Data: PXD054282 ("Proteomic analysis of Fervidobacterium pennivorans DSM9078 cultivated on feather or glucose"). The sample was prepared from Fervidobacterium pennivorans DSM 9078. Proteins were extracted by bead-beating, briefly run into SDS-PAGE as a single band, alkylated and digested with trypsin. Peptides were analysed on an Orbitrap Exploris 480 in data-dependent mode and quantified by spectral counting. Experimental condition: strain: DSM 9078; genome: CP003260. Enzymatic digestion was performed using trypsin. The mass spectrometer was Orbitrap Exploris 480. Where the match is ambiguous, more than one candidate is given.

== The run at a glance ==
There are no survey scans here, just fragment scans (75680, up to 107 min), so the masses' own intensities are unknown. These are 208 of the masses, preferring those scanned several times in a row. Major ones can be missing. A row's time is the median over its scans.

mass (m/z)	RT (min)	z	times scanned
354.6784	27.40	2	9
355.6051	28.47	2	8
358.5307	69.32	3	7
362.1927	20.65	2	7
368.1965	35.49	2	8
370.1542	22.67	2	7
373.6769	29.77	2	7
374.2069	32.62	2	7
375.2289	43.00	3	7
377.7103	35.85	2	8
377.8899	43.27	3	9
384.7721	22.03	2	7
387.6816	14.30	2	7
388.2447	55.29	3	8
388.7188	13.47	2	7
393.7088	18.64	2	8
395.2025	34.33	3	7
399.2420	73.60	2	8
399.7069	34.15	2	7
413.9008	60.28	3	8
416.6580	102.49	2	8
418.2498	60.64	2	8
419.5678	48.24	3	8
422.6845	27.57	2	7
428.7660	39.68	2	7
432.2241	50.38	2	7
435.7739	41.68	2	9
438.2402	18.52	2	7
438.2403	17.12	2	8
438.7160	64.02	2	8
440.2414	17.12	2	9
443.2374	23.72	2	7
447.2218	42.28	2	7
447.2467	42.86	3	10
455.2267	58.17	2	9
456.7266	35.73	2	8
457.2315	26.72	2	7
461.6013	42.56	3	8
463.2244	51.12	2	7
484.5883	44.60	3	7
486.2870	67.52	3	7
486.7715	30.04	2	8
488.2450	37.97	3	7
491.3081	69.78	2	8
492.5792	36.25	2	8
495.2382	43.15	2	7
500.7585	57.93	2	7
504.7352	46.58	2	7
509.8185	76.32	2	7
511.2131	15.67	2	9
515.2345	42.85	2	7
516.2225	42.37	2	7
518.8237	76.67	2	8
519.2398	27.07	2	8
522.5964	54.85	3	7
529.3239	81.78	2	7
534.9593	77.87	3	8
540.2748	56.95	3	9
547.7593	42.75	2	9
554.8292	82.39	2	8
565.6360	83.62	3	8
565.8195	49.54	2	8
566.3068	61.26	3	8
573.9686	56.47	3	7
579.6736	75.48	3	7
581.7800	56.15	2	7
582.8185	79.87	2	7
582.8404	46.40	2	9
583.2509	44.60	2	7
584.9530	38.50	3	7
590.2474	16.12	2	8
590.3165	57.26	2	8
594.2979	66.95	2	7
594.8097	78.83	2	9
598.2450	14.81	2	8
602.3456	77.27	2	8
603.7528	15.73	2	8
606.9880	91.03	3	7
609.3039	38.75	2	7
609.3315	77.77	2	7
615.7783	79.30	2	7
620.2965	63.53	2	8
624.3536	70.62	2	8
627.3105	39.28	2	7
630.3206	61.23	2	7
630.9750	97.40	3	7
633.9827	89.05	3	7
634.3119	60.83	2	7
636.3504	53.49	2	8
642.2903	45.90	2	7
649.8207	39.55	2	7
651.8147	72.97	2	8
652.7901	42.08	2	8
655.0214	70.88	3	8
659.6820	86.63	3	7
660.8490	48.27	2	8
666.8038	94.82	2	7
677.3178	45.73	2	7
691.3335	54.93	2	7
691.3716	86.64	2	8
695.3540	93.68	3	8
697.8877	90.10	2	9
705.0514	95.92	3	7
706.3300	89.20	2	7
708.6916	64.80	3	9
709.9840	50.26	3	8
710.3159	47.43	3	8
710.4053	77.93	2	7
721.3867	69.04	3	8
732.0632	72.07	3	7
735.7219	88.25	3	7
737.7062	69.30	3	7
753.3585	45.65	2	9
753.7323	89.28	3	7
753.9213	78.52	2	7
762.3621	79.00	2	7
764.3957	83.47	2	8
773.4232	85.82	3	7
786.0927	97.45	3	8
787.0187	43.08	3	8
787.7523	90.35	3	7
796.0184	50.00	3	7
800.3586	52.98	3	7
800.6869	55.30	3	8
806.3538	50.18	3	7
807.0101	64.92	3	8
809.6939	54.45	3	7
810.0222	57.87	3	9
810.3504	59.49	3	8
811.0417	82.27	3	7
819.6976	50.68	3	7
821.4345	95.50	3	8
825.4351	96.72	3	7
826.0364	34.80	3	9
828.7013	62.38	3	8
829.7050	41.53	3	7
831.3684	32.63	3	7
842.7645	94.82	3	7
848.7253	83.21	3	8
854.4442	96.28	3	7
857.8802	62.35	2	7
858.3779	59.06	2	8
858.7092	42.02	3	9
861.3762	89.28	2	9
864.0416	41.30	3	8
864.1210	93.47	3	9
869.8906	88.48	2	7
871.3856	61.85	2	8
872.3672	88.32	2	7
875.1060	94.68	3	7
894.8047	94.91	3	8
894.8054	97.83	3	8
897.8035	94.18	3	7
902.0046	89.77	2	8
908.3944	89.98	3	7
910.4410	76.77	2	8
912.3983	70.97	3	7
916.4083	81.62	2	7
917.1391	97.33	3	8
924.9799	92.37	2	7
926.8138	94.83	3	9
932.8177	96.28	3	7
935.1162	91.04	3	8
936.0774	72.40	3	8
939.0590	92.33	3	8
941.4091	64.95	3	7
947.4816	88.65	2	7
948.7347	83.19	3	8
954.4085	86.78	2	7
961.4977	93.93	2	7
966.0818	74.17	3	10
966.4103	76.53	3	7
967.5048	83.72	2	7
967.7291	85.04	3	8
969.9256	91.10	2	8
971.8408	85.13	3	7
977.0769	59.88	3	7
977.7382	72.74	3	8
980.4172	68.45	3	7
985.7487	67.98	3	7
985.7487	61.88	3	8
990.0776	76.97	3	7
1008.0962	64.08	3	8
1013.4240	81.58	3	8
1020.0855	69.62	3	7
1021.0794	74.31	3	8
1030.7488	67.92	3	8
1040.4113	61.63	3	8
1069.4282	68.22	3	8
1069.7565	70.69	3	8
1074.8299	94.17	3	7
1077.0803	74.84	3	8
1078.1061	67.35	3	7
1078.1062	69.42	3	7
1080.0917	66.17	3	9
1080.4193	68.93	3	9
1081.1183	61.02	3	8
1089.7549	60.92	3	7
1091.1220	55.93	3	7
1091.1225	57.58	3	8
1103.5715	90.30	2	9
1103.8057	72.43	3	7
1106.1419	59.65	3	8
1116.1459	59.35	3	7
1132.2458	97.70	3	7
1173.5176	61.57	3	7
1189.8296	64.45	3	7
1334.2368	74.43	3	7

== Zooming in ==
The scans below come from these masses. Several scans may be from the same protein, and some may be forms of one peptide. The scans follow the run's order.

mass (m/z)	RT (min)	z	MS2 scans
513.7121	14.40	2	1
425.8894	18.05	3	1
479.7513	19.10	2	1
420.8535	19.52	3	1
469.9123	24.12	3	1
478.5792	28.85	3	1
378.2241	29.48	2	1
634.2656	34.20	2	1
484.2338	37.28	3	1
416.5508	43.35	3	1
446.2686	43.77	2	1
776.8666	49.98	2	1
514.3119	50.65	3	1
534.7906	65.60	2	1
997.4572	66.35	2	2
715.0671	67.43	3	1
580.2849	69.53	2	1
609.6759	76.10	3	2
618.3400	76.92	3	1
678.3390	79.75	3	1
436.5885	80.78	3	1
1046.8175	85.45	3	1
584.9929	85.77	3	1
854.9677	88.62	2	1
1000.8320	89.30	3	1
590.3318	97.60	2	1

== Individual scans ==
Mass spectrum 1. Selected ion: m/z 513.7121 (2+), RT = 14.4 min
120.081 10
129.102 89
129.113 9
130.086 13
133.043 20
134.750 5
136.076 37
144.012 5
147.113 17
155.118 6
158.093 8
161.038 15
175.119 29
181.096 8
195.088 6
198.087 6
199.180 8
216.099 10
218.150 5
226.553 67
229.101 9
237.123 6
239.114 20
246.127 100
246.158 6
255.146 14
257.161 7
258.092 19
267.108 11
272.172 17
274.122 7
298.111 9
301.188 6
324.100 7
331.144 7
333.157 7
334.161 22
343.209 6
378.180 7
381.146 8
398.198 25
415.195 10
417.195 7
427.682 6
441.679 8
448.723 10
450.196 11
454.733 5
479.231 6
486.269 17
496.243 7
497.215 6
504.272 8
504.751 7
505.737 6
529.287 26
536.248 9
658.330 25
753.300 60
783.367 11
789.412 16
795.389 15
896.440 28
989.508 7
Fragment annotation:
147.113  y1 +K
218.150  y2 +A
378.180  y3 +C(+57.02)
479.231  y4 +T
536.248  y5 +G
753.300  y7 +GC(+57.02)
274.122  b2 +C(+57.02)I
331.144  b3 +G
129.102  y1-H2O
130.086  y1-NH3
133.043  a1
246.127  a2
Potential peptides:
1) C(+57.02)IGC(+57.02)GTC(+57.02)AK, 0.99

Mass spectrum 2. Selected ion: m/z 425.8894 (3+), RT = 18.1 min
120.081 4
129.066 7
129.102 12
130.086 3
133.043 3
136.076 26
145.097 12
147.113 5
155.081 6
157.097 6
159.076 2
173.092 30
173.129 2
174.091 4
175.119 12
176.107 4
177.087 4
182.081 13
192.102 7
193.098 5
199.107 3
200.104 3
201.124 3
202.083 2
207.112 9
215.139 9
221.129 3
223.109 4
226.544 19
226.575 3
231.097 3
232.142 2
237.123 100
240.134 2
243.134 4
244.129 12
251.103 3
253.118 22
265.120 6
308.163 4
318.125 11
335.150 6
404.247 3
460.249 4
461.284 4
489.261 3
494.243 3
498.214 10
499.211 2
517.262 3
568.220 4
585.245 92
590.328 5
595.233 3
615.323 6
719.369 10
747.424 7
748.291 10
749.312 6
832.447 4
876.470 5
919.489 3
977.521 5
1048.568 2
Fragment annotation:
175.119  y1 +R
232.142  y2 +G
461.284  y4 +TK
590.328  y5 +E
719.369  y6 +E
832.447  y7 +L
919.489  y8 +S
460.249  y8^2
517.262  y9^2 +N
243.134  b2 +LE
215.139  a2
Potential peptides:
1) LENSLEETKGR, 0.90

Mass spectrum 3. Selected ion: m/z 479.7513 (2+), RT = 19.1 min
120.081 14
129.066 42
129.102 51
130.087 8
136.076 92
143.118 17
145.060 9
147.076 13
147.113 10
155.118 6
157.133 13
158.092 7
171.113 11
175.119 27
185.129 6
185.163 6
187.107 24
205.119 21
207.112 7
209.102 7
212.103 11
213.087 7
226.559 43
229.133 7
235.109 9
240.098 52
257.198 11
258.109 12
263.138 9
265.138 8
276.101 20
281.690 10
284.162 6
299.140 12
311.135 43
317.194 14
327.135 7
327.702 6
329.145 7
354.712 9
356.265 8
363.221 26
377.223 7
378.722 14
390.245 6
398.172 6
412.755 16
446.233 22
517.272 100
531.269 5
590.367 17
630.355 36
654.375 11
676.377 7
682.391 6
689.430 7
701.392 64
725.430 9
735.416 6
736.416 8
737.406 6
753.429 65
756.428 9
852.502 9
Fragment annotation:
175.119  y1 +R
317.194  y3 +AA
446.233  y4 +E
517.272  y5 +A
630.355  y6 +I
701.392  y7 +A
258.109  b2 +EQ
329.145  b3 +A
158.092  y1-NH3
229.133  y2-NH3
240.098  b2-H2O
311.135  b3-H2O
Potential peptides:
1) EQAIAEAAR, 0.99

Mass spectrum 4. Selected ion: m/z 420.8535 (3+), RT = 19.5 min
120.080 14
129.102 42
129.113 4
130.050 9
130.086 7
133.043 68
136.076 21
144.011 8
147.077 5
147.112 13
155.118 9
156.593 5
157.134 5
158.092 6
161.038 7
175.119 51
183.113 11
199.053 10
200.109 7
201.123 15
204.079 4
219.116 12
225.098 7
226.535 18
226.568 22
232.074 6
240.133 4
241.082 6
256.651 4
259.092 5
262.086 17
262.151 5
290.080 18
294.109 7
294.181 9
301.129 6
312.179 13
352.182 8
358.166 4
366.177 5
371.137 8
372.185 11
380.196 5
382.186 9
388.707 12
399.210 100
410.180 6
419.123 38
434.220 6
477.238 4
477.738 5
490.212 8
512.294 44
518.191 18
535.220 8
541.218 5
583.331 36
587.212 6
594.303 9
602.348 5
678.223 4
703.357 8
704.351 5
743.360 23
Fragment annotation:
175.119  y1 +R
312.179  y2 +H
156.593  y2^2
399.210  y3 +S
200.109  y3^2
512.294  y4 +I
256.651  y4^2
583.331  y5 +A
743.360  y6 +C(+57.02)
372.185  y6^2
290.080  b2 +C(+57.02)E
419.123  b3 +E
518.191  b4 +V
678.223  b5 +C(+57.02)
158.092  y1-NH3
382.186  y3-NH3
477.238  y8-H2O^2
133.043  a1
262.086  a2
183.113  int IS-H2O
201.123  int IS
204.079  int C(+57.02)A-CO
225.098  int SH
232.074  int C(+57.02)A
241.082  int EE-H2O
259.092  int EE
129.113  imm. R
477.738  y8-H2O^2 13C
Potential peptides:
1) C(+57.02)EEVC(+57.02)AISHR, 0.99

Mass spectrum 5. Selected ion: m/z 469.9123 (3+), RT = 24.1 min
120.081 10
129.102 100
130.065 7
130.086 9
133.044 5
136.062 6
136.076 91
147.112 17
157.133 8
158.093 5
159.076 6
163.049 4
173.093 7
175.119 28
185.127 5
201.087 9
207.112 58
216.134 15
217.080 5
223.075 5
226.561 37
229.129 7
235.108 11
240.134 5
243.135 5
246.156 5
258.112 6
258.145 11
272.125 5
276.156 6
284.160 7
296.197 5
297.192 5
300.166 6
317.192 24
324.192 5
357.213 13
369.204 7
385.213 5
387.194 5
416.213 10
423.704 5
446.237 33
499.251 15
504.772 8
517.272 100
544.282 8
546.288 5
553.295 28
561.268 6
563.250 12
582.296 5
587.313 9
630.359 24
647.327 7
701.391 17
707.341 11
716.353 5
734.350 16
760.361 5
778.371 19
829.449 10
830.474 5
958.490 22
Compared with scan 3, the neutral mass is about 449.23 Da heavier. Recurring here: scan 3's y1, y3, y4, y5, y6 and y7. Shifted by that mass: scan 3's b2 to 707.341 (b6 here), b3 to 778.371 (b7 here).
Fragment annotation:
175.119  y1 +R
246.156  y2 +A
317.192  y3 +A
446.237  y4 +E
517.272  y5 +A
630.359  y6 +I
701.391  y7 +A
829.449  y8 +Q
958.490  y9 +E
587.313  y11^2 +SK
235.108  b2 +AY
707.341  b6
778.371  b7 +A
158.093  y1-NH3
229.129  y2-NH3
300.166  y3-NH3
561.268  b5-H2O
760.361  b7-H2O
207.112  a2
157.133  int AI-CO
173.093  int AE-CO
185.127  int AI
201.087  int AE
216.134  int SK
240.134  int KE-H2O
258.145  int KE
272.125  int AEA
136.076  imm. Y
Potential peptides:
1) AYSKEQAIAEAAR, 0.99

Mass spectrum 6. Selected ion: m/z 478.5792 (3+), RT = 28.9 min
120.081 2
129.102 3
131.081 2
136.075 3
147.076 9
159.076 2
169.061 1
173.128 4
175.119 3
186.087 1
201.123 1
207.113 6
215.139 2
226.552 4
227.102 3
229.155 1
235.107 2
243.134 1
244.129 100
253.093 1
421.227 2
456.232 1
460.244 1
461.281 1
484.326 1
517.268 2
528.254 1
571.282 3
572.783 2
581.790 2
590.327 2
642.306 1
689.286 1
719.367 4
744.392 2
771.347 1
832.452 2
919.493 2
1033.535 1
Relative to scan 2, this peptide measures about 158.07 Da heavier. The peaks in common include scan 2's y1, y4, y5, y6, y7, y8, y8^2 and y9^2.
Fragment annotation:
175.119  y1 +R
461.281  y4 +TKG
590.327  y5 +E
719.367  y6 +E
832.452  y7 +L
919.493  y8 +S
460.244  y8^2
1033.535  y9 +N
517.268  y9^2
581.790  y10^2 +E
159.076  b2 +AS
572.783  y10-H2O^2
131.081  a2
Potential peptides:
1) ASLENSLEETKGR, 0.90

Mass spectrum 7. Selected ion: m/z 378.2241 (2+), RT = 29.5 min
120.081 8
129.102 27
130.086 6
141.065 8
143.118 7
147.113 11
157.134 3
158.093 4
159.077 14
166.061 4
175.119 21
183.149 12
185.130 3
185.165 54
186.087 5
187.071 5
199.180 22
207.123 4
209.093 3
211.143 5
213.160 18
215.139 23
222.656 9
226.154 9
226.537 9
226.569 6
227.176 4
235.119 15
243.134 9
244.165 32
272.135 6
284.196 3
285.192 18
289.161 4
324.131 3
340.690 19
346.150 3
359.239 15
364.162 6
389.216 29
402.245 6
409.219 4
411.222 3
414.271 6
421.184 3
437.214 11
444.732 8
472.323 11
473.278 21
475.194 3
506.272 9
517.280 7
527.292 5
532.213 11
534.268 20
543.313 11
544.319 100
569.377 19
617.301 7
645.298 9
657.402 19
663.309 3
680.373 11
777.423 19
Fragment annotation:
175.119  y1 +R
359.239  y3 +AI
472.323  y4 +I
569.377  y5 +P
285.192  y5^2
187.071  b2 +GE
158.093  y1-NH3
159.077  a2
Potential peptides:
1) GEPIAIR, 0.40
Probably co-isolated: IIEPHEGLPK (3+), giving y1 147.113, b2 227.176, y2 244.165, y4 414.271, y5 543.313, y6 680.373, y7 777.423

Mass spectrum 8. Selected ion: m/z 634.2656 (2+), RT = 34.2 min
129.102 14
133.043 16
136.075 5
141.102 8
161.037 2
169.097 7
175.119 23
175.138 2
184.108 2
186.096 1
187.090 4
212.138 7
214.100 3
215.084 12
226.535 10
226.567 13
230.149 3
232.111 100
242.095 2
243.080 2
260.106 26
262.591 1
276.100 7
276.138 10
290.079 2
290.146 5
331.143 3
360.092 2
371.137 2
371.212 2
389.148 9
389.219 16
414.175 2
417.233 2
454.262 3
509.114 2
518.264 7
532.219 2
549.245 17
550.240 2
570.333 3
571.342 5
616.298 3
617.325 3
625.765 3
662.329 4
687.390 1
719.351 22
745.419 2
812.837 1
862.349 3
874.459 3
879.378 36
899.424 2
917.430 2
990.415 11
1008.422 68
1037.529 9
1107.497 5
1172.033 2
Fragment annotation:
175.119  y1 +R
290.146  y2 +D
549.245  y4 +C(+57.02)V
662.329  y5 +I
719.351  y6 +G
879.378  y7 +C(+57.02)
1008.422  y8 +E
1107.497  y9 +V
260.106  b2 +C(+57.02)V
389.148  b3 +E
532.219  y4-NH3
862.349  y7-NH3
990.415  y8-H2O
242.095  b2-H2O
371.137  b3-H2O
133.043  a1
232.111  a2
290.079  int EC(+57.02)
331.143  int C(+57.02)GI
Potential peptides:
1) C(+57.02)VEC(+57.02)GIC(+57.02)VDR, 0.99

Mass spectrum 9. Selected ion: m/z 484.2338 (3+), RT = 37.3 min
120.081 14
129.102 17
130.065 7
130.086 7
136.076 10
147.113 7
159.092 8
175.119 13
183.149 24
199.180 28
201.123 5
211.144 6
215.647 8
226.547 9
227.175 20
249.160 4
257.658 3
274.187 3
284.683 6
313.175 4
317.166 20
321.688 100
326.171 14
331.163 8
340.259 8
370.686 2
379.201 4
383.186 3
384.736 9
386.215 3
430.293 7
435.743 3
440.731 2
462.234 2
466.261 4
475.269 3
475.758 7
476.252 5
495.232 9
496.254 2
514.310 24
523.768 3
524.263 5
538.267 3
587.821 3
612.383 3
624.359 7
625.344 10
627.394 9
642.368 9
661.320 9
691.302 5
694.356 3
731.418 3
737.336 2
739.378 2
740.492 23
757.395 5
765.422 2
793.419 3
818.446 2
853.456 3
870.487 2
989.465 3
Fragment annotation:
147.113  y1 +K
462.234  y3 +WE
691.302  y5 +ND
524.263  b4
661.320  b5 +H
331.163  b5^2
989.465  b8 +VND
495.232  b8^2
129.102  y1-H2O
130.086  y1-NH3
120.081  imm. F
136.076  imm. Y
159.092  imm. W
Potential peptides:
1) YRGFHVNDWEK, 0.99

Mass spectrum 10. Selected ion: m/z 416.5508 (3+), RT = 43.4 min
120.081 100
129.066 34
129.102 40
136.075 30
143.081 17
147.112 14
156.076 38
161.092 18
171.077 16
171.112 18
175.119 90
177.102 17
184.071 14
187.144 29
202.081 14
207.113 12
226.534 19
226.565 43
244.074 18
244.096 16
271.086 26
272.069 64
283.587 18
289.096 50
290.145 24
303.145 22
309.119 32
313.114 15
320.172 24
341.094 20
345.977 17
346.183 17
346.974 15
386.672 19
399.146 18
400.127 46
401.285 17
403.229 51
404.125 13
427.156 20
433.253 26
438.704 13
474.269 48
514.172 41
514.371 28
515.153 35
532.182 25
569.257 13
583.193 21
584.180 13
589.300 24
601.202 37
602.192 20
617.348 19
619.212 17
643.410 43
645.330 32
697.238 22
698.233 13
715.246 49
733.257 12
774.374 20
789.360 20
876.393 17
Fragment annotation:
175.119  y1 +R
290.145  y2 +D
403.229  y3 +L
474.269  y4 +A
320.172  b2 +YR
433.253  b3 +L
645.330  b5 +PD
774.374  b6 +E
303.145  b2-NH3
136.075  imm. Y
Potential peptides:
1) YRLPDEALDR, 0.99

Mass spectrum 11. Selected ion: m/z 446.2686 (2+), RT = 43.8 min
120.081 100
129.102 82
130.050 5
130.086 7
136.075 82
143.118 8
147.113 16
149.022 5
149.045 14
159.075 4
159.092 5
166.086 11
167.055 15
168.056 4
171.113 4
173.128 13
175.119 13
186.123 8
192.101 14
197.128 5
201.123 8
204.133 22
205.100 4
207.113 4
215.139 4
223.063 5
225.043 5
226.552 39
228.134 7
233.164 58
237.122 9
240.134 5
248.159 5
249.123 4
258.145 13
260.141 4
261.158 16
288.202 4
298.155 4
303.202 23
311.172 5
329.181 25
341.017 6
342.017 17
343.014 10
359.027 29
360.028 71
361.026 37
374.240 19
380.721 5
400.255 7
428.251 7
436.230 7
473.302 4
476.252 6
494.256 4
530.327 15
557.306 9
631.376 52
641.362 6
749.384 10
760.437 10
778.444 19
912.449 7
Fragment annotation:
147.113  y1 +K
204.133  y2 +G
303.202  y3 +V
374.240  y4 +A
473.302  y5 +V
530.327  y6 +G
631.376  y7 +T
778.444  y8 +F
261.158  b2 +IF
129.102  y1-H2O
130.086  y1-NH3
186.123  y2-H2O
760.437  y8-H2O
380.721  y8-H2O^2
233.164  a2
228.134  int GVA
240.134  int TGV-H2O
258.145  int TGV
329.181  int TGVA
120.081  imm. F
Potential peptides:
1) IFTGVAVGK, 0.99

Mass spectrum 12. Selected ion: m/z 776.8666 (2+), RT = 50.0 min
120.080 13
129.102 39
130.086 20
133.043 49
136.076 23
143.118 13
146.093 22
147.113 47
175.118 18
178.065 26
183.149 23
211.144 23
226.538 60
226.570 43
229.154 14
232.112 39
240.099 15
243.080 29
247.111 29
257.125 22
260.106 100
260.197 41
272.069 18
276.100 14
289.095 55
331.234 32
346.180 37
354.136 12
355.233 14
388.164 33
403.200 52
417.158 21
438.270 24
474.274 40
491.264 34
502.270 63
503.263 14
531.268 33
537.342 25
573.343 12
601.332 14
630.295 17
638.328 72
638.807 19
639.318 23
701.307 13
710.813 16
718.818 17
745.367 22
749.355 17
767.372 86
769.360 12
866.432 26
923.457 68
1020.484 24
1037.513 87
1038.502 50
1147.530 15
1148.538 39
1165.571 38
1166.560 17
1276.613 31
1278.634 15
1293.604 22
Fragment annotation:
147.113  y1 +K
260.197  y2 +L
331.234  y3 +A
491.264  y4 +C(+57.02)
638.328  y5 +F
767.372  y6 +E
866.432  y7 +V
923.457  y8 +G
1037.513  y9 +N
1165.571  y10 +Q
1293.604  y11 +Q
260.106  b2 +VC(+57.02)
388.164  b3 +Q
129.102  y1-H2O
130.086  y1-NH3
749.355  y6-H2O
1020.484  y9-NH3
1148.538  y10-NH3
1276.613  y11-NH3
638.807  y11-NH3^2
718.818  y12-NH3^2
232.112  a2
257.125  int QQ
289.095  int C(+57.02)Q
417.158  int C(+57.02)QQ
120.080  imm. F
133.043  imm. C(cam)
Potential peptides:
1) VC(+57.02)QQNGVEFC(+57.02)ALK, 0.99

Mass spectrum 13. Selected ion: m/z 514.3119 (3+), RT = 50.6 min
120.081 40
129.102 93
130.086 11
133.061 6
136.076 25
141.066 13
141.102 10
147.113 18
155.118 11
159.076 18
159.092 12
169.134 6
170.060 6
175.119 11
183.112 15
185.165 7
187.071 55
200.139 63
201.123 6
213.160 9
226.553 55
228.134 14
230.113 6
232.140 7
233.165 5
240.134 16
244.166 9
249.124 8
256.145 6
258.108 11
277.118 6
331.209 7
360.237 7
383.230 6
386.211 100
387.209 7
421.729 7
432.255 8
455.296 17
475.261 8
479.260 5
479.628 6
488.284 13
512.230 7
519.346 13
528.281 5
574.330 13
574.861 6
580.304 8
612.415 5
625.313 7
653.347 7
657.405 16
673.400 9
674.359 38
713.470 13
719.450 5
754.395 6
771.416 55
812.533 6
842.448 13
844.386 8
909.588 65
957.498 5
Fragment annotation:
147.113  y1 +K
244.166  y2 +P
612.415  y5 +IRV
713.470  y6 +T
812.533  y7 +V
909.588  y8 +P
455.296  y8^2
519.346  y9^2 +K
657.405  y11^2 +FE
228.134  b2 +NL
129.102  y1-H2O
130.086  y1-NH3
574.861  y10-H2O^2
200.139  a2
120.081  imm. F
Potential peptides:
1) NLFEKPVTIRVPK, 0.99
Probably co-isolated: ADAPWNNLK (2+), giving b2 187.071, b3 258.108, y4 488.284, y5 674.359, y6 771.416, y7 842.448

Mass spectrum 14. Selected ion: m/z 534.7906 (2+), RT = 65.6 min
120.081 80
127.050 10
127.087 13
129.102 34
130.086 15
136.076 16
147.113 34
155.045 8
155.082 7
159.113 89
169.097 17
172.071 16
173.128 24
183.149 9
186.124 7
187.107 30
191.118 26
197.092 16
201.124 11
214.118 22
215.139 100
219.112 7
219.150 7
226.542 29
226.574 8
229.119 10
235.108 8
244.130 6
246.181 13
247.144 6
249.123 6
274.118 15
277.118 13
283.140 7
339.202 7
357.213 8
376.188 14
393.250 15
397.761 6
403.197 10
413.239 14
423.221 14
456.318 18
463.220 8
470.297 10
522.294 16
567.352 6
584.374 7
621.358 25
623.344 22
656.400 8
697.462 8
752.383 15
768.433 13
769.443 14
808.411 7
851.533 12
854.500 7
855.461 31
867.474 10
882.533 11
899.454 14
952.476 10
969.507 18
Fragment annotation:
147.113  y1 +K
246.181  y2 +V
393.250  y3 +F
522.294  y4 +E
621.358  y5 +V
768.433  y6 +F
855.461  y7 +S
969.507  y8 +N
214.118  b2 +VN
129.102  y1-H2O
130.086  y1-NH3
952.476  y8-NH3
197.092  b2-NH3
283.140  b3-H2O
186.124  a2
376.188  int FVE
463.220  int SFVE
120.081  imm. F
Potential peptides:
1) VNSFVEFVK, 0.99
Probably co-isolated: AFGPIQPLVK (2+), giving b2 219.112, y4 456.318, y5 584.374, y6 697.462, y8 851.533

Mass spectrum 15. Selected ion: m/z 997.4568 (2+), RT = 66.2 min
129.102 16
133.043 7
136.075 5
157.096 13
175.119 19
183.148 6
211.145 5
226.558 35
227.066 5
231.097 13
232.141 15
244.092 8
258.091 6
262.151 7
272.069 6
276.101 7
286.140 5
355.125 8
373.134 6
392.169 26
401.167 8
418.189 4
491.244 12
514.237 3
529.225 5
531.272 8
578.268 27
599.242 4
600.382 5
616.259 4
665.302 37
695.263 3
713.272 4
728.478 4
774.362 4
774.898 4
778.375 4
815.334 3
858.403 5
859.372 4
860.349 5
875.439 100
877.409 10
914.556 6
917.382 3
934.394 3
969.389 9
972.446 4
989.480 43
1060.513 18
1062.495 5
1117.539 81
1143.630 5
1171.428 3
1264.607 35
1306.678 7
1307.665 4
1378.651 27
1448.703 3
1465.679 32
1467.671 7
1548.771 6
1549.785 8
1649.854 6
Fragment annotation:
175.119  y1 +R
232.141  y2 +G
392.169  y3 +C(+57.02)
491.244  y4 +V
578.268  y5 +S
665.302  y6 +S
875.439  y8 +PL
989.480  y9 +N
1060.513  y10 +A
1117.539  y11 +G
1264.607  y12 +F
1378.651  y13 +N
1465.679  y14 +S
157.096  b2 +GV
286.140  b3 +E
401.167  b4 +D
529.225  b5 +Q
616.259  b6 +S
934.394  b9 +NFG
858.403  y8-NH3
972.446  y9-NH3
713.272  b7-NH3
860.349  b8-NH3
129.102  a2
183.148  int PL-CO
211.145  int PL
244.092  int DQ
355.125  int EDQ-H2O
373.134  int EDQ
133.043  imm. C(cam)
Potential peptides:
1) GVEDQSNFGANPLSSVC(+57.02)GR, 0.99

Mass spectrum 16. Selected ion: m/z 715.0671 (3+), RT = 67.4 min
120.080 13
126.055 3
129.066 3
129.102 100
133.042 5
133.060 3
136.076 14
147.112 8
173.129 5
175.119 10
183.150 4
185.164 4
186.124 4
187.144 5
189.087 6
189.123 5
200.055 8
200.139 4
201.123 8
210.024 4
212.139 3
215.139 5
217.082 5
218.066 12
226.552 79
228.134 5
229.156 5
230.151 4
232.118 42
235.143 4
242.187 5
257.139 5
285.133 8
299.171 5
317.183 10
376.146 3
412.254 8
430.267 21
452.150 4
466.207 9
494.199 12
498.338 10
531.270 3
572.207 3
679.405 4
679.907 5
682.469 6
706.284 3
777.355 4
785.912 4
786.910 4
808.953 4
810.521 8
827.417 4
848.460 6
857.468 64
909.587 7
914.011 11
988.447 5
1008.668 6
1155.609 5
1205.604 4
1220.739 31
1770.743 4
Fragment annotation:
175.119  y1 +R
498.338  y4 +PLL
682.469  y6 +AL
810.521  y7 +Q
909.587  y8 +V
1008.668  y9 +V
1220.739  y11 +PD
679.405  y12^2 +H
808.953  y15^2 +GSD
857.468  y16^2 +P
914.011  y17^2 +I
189.087  b2 +ST
317.183  b3 +K
430.267  b4 +I
848.460  y16-H2O^2
299.171  b3-H2O
412.254  b4-H2O
494.199  int PGSDH
679.907  y12^2 13C
Potential peptides:
1) STKIPGSDHPDVVQALPLLR, 0.99

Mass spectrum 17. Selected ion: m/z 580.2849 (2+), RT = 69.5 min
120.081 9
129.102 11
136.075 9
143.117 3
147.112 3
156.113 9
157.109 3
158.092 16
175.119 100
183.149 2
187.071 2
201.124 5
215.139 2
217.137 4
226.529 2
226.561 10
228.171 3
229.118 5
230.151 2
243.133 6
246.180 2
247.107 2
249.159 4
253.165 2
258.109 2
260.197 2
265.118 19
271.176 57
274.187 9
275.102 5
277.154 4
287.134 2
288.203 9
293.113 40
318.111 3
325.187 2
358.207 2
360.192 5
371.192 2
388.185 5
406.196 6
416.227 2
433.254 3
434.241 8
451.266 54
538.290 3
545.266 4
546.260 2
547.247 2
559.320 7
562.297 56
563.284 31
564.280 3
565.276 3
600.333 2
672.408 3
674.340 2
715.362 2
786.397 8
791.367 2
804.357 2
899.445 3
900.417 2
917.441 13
Fragment annotation: no ion series assigned
Potential peptides: unidentified

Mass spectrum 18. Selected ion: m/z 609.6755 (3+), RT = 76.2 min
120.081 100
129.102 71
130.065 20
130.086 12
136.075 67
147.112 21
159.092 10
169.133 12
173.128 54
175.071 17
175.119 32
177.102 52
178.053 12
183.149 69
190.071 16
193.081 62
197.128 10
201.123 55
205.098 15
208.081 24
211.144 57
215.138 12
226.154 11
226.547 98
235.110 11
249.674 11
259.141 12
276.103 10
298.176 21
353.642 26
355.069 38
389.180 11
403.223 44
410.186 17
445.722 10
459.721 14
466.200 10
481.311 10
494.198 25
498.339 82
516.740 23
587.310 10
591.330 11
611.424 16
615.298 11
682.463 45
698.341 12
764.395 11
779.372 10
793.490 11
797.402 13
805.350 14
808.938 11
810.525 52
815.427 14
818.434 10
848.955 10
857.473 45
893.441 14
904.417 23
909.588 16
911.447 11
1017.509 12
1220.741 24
Against scan 16, this peptide measures about 316.17 Da lighter. Shared peaks include that scan's y1, y4, y6, y7, y8, y11, y15^2 and y16^2.
Fragment annotation:
175.119  y1 +R
498.339  y4 +PLL
249.674  y4^2
611.424  y5 +L
682.463  y6 +A
810.525  y7 +Q
909.588  y8 +V
1220.741  y11 +PDV
808.938  y15^2
857.473  y16^2 +P
211.144  b2 +IP
410.186  b8^2
459.721  b9^2 +V
1017.509  b10 +V
481.311  y4-NH3
793.490  y7-NH3
848.955  y16-NH3^2
818.434  b16-NH3^2
183.149  a2
494.198  int PGSDH
Potential peptides:
1) IPGSDHPDVVQALPLLR, 0.99

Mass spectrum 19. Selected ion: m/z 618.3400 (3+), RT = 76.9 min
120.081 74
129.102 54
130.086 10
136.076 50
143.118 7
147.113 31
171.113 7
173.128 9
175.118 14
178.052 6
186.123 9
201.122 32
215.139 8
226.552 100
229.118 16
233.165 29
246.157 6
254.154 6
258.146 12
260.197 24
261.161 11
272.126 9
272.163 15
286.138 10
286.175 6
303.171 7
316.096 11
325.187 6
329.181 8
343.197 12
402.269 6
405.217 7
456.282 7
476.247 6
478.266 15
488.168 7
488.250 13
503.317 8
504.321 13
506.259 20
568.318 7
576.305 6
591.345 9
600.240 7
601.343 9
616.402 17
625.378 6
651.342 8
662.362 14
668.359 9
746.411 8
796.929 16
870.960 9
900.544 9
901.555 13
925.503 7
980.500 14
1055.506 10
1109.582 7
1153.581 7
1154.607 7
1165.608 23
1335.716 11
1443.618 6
Relative to scan 11, the neutral mass is about 961.48 Da heavier. Recurring here: that scan's b2 and y1. Shifted by that mass: scan 11's y2 to 1165.608 (y10 here), y4 to 1335.716 (y12 here).
Fragment annotation:
147.113  y1 +K
260.197  y2 +L
651.342  y5 +FDE
980.500  y8 +DIT
1165.608  y10 +GK
1335.716  y12 +AV
668.359  y12^2
746.411  y14^2 +GV
796.929  y15^2 +T
261.161  b2 +IF
129.102  y1-H2O
130.086  y1-NH3
233.165  a2
258.146  int TGV
329.181  int TGVA
405.217  int FTGV
120.081  imm. F
Potential peptides:
1) IFTGVAVGKDITFDELK, 0.99

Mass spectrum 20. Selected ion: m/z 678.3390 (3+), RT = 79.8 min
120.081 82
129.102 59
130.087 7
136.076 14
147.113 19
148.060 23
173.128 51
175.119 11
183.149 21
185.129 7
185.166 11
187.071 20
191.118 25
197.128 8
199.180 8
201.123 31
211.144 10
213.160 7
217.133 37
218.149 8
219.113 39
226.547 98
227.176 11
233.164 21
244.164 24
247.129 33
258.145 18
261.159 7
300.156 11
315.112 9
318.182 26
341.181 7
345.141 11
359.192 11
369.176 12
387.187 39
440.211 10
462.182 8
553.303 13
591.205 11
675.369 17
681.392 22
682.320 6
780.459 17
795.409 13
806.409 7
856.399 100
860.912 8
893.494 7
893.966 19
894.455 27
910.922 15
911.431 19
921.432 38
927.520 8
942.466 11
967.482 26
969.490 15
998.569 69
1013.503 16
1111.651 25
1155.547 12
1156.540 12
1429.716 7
Fragment annotation:
147.113  y1 +K
218.149  y2 +A
675.369  y7
806.409  y8 +M
921.432  y9 +D
261.159  b2 +LF
795.409  b7
942.466  b8 +F
1013.503  b9 +A
129.102  y1-H2O
130.087  y1-NH3
201.123  y2-NH3
233.164  a2
318.182  int FAV
345.141  int DSAA
120.081  imm. F
136.076  imm. Y
Potential peptides:
1) LFDKYGAFAVDMDSAAIAK, 0.99

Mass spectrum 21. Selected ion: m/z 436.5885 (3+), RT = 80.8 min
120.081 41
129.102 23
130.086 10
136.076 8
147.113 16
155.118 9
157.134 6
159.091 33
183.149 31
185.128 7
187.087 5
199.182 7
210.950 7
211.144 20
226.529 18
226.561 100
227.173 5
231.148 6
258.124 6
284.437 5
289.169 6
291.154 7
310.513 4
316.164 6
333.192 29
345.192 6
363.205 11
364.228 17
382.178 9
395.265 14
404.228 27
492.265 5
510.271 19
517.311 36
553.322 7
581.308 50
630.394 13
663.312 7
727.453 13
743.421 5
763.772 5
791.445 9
Fragment annotation:
147.113  y1 +K
333.192  y2 +W
404.228  y3 +A
517.311  y4 +I
630.394  y5 +L
727.453  y6 +P
364.228  y6^2
363.205  b3 +KSF
510.271  b4 +F
581.308  b5 +A
291.154  b5^2
791.445  b7 +PL
129.102  y1-H2O
130.086  y1-NH3
316.164  y2-NH3
345.192  b3-H2O
492.265  b4-H2O
157.134  int IA-CO
183.149  int PL-CO
185.128  int IA
199.182  int LI-CO
211.144  int PL
227.173  int LI
258.124  int AW
382.178  int SFF
395.265  int APLI
120.081  imm. F
159.091  imm. W
Potential peptides:
1) KSFFAPLIAWK, 0.99

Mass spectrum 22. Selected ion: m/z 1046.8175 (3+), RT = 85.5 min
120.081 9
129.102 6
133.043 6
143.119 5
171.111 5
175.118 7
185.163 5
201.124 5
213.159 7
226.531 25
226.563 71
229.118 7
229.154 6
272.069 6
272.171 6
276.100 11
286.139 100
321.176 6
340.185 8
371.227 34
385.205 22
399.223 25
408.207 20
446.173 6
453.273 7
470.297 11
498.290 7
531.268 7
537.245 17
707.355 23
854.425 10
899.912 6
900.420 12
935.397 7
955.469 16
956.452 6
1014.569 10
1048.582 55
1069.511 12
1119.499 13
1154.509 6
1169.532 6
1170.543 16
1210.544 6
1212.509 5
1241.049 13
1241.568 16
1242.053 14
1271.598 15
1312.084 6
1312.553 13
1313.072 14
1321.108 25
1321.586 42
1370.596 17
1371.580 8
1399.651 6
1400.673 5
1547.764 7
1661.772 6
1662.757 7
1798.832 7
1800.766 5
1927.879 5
Fragment annotation:
321.176  y3 +SSK
408.207  y4 +S
537.245  y5 +E
707.355  y7 +GI
854.425  y8 +F
955.469  y9 +T
1069.511  y10 +N
1170.543  y11 +T
1271.598  y12 +T
1399.651  y13 +Q
1661.772  y15 +DF
1798.832  y16 +H
899.912  y16^2
1927.879  y17 +E
1119.499  y19^2 +FY
1241.049  y22^2 +GSV
1370.596  y24^2 +VC(+57.02)
171.111  b2 +IG
286.139  b3 +D
399.223  b4 +L
498.290  b5 +V
129.102  y1-H2O
1312.084  y23-H2O^2
1312.553  y23-NH3^2
143.119  a2
371.227  a4
470.297  a5
185.163  int LV-CO
201.124  int DL-CO
213.159  int LV
229.118  int DL
385.205  int GDLV
120.081  imm. F
133.043  imm. C(cam)
900.420  y16^2 13C
Potential peptides:
1) IGDLVC(+57.02)GSVFYEHDFQTTNTFGIESSSK, 0.99

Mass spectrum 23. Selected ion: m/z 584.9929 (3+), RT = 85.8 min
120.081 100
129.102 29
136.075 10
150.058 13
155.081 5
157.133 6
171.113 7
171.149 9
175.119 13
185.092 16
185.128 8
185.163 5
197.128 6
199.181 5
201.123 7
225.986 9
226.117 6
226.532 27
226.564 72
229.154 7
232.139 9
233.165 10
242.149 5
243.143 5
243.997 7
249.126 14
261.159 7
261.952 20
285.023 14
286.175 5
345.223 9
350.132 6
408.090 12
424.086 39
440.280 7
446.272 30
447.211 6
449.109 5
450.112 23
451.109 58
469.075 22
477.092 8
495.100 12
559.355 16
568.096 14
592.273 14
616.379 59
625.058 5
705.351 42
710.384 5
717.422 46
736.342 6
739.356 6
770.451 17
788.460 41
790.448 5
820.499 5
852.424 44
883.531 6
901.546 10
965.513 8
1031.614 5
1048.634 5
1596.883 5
Fragment annotation:
175.119  y1 +R
232.139  y2 +G
345.223  y3 +L
446.272  y4 +T
559.355  y5 +L
616.379  y6 +G
717.422  y7 +T
788.460  y8 +A
901.546  y9 +L
243.143  b2 +NK
592.273  b5 +YDA
705.351  b6 +I
852.424  b7 +F
965.513  b8 +L
770.451  y8-H2O
883.531  y9-H2O
226.117  b2-NH3
157.133  int AI-CO
171.113  int GL
185.128  int AI
233.165  int IF-CO
261.159  int IF
286.175  int LAT
350.132  int YDA
120.081  imm. F
136.075  imm. Y
Potential peptides:
1) NKYDAIFLATGLTLGR, 0.99

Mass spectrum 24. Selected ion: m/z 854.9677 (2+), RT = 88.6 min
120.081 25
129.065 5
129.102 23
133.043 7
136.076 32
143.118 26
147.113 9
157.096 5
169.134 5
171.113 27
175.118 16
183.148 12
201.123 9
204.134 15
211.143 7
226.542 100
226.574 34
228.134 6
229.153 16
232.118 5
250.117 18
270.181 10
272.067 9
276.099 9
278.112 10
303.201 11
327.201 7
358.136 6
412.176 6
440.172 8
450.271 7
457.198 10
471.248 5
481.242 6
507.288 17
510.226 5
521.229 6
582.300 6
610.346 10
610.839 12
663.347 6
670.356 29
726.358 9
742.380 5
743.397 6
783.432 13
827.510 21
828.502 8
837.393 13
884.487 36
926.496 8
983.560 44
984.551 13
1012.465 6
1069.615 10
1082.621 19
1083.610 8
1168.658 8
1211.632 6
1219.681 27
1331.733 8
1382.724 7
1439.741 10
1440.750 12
Fragment annotation:
147.113  y1 +K
204.134  y2 +G
303.201  y3 +V
450.271  y4 +F
507.288  y5 +G
670.356  y6 +Y
783.432  y7 +I
884.487  y8 +T
983.560  y9 +V
1082.621  y10 +V
663.347  y12^2 +NE
1382.724  y13 +G
1439.741  y14 +G
171.113  b2 +GI
270.181  b3 +V
327.201  b4 +G
926.496  b10
129.102  y1-H2O
481.242  b6-NH3
143.118  a2
157.096  int VG
201.123  int VT
358.136  int GGNE
120.081  imm. F
136.076  imm. Y
1440.750  y14 13C
Potential peptides:
1) GIVGGNEVVTIYGFVGK, 0.99

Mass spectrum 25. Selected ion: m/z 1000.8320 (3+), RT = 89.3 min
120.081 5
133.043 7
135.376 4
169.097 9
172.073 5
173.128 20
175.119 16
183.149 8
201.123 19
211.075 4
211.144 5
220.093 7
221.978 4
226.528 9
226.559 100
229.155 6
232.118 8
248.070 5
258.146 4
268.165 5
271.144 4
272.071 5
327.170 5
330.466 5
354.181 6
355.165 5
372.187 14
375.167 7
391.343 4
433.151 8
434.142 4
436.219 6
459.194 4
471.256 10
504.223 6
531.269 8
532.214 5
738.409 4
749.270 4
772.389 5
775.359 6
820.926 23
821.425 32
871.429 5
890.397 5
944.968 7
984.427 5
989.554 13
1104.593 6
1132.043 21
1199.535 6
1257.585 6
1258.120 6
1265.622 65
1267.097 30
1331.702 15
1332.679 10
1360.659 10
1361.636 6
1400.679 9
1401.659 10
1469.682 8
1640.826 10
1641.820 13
Fragment annotation: no ion series assigned
Potential peptides: no peptide assigned

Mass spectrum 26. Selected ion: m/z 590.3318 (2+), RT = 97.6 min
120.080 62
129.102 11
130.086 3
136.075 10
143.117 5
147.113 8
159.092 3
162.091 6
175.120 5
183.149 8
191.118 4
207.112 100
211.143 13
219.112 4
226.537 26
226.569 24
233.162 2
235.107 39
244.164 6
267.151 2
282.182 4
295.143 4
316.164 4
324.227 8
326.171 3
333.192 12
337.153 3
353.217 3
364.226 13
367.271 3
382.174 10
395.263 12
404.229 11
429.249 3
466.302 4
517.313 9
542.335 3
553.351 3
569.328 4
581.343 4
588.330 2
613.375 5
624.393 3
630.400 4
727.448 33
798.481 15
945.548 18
Relative to scan 21, this peptide measures about 128.09 Da lighter. Shared peaks include scan 21's y1, y2, y3, y4, y5, y6 and y6^2. Shifted by that mass: scan 21's b3 to 235.107 (b2 here), b4 to 382.174 (b3 here).
Fragment annotation:
147.113  y1 +K
333.192  y2 +W
404.229  y3 +A
517.313  y4 +I
630.400  y5 +L
727.448  y6 +P
364.226  y6^2
798.481  y7 +A
945.548  y8 +F
235.107  b2 +SF
382.174  b3 +F
129.102  y1-H2O
130.086  y1-NH3
316.164  y2-NH3
613.375  y5-NH3
207.112  a2
183.149  int PL-CO
191.118  int FA-CO
211.143  int PL
219.112  int FA
267.151  int FF-CO
282.182  int APL
295.143  int FF
324.227  int PLI
395.263  int APLI
429.249  int FAPL
581.343  int PLIAW
120.080  imm. F
159.092  imm. W
Potential peptides:
1) SFFAPLIAWK, 0.99

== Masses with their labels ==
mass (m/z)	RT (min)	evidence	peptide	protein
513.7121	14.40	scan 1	C(+57.02)IGC(+57.02)GTC(+57.02)AK	NADPH-dependent glutamate synthase beta chain-like oxidoreductase (H9UEW4)
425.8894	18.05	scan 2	LENSLEETKGR	KRT14 of Homo sapiens (or a close relative), a contaminant
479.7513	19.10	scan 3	EQAIAEAAR	NADPH-dependent glutamate synthase beta chain-like oxidoreductase (H9UEW4)
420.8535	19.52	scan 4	C(+57.02)EEVC(+57.02)AISHR	NADPH-dependent glutamate synthase beta chain-like oxidoreductase (H9UEW4)
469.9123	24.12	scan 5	AYSKEQAIAEAAR	NADPH-dependent glutamate synthase beta chain-like oxidoreductase (H9UEW4)
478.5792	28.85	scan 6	ASLENSLEETKGR	KRT14 of Homo sapiens (or a close relative), a contaminant
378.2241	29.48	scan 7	GEPIAIR (only a guess)	NADPH-dependent glutamate synthase beta chain-like oxidoreductase (H9UEW4), if the peptide is right
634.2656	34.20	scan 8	C(+57.02)VEC(+57.02)GIC(+57.02)VDR	NADPH-dependent glutamate synthase beta chain-like oxidoreductase (H9UEW4)
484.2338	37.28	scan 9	YRGFHVNDWEK	NADPH-dependent glutamate synthase beta chain-like oxidoreductase (H9UEW4)
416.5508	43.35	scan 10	YRLPDEALDR	NADPH-dependent glutamate synthase beta chain-like oxidoreductase (H9UEW4)
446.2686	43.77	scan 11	IFTGVAVGK	NADPH-dependent glutamate synthase beta chain-like oxidoreductase (H9UEW4)
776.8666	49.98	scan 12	VC(+57.02)QQNGVEFC(+57.02)ALK	adenosylhomocysteine nucleosidase (H9UCA3)
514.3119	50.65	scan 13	NLFEKPVTIRVPK	NADPH-dependent glutamate synthase beta chain-like oxidoreductase (H9UEW4)
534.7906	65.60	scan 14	VNSFVEFVK	NADPH-dependent glutamate synthase beta chain-like oxidoreductase (H9UEW4)
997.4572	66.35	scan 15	GVEDQSNFGANPLSSVC(+57.02)GR	NADPH-dependent glutamate synthase beta chain-like oxidoreductase (H9UEW4)
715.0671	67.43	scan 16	STKIPGSDHPDVVQALPLLR	NADPH-dependent glutamate synthase beta chain-like oxidoreductase (H9UEW4)
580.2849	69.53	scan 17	unassigned	-
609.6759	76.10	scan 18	IPGSDHPDVVQALPLLR	NADPH-dependent glutamate synthase beta chain-like oxidoreductase (H9UEW4)
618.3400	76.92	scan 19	IFTGVAVGKDITFDELK	NADPH-dependent glutamate synthase beta chain-like oxidoreductase (H9UEW4)
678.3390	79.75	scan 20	LFDKYGAFAVDMDSAAIAK	adenosylhomocysteine nucleosidase (H9UCA3)
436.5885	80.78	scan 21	KSFFAPLIAWK	NADPH-dependent glutamate synthase beta chain-like oxidoreductase (H9UEW4)
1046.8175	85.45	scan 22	IGDLVC(+57.02)GSVFYEHDFQTTNTFGIESSSK	adenosylhomocysteine nucleosidase (H9UCA3)
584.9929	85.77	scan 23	NKYDAIFLATGLTLGR	NADPH-dependent glutamate synthase beta chain-like oxidoreductase (H9UEW4)
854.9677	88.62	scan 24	GIVGGNEVVTIYGFVGK	adenosylhomocysteine nucleosidase (H9UCA3)
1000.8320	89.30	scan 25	unassigned	-
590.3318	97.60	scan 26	SFFAPLIAWK	NADPH-dependent glutamate synthase beta chain-like oxidoreductase (H9UEW4)

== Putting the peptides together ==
- Scans 1, 3, 4, 5, 8, 9, 10, 11, 13, 14, 15, 16, 18, 19, 21, 23 and 26: 17 peptides of NADPH-dependent glutamate synthase beta chain-like oxidoreductase (Ferpe_2010, H9UEW4). These scans cover residues 13-36, 45-64, 174-205, 234-252, 258-267, 347-356 and 368-420 of its 624 residues. Scan 7 may belong here too.
- Scans 2 and 6: 2 peptides of Keratin, type I cytoskeletal 14 (KRT14, P02533, Homo sapiens), a common contaminant. These scans cover residues 353-365 of its 472 residues.
- Scans 12, 20, 22 and 24: 4 peptides of adenosylhomocysteine nucleosidase (Ferpe_1039, H9UCA3). These scans cover residues 36-52, 86-113 and 146-177 of its 215 residues.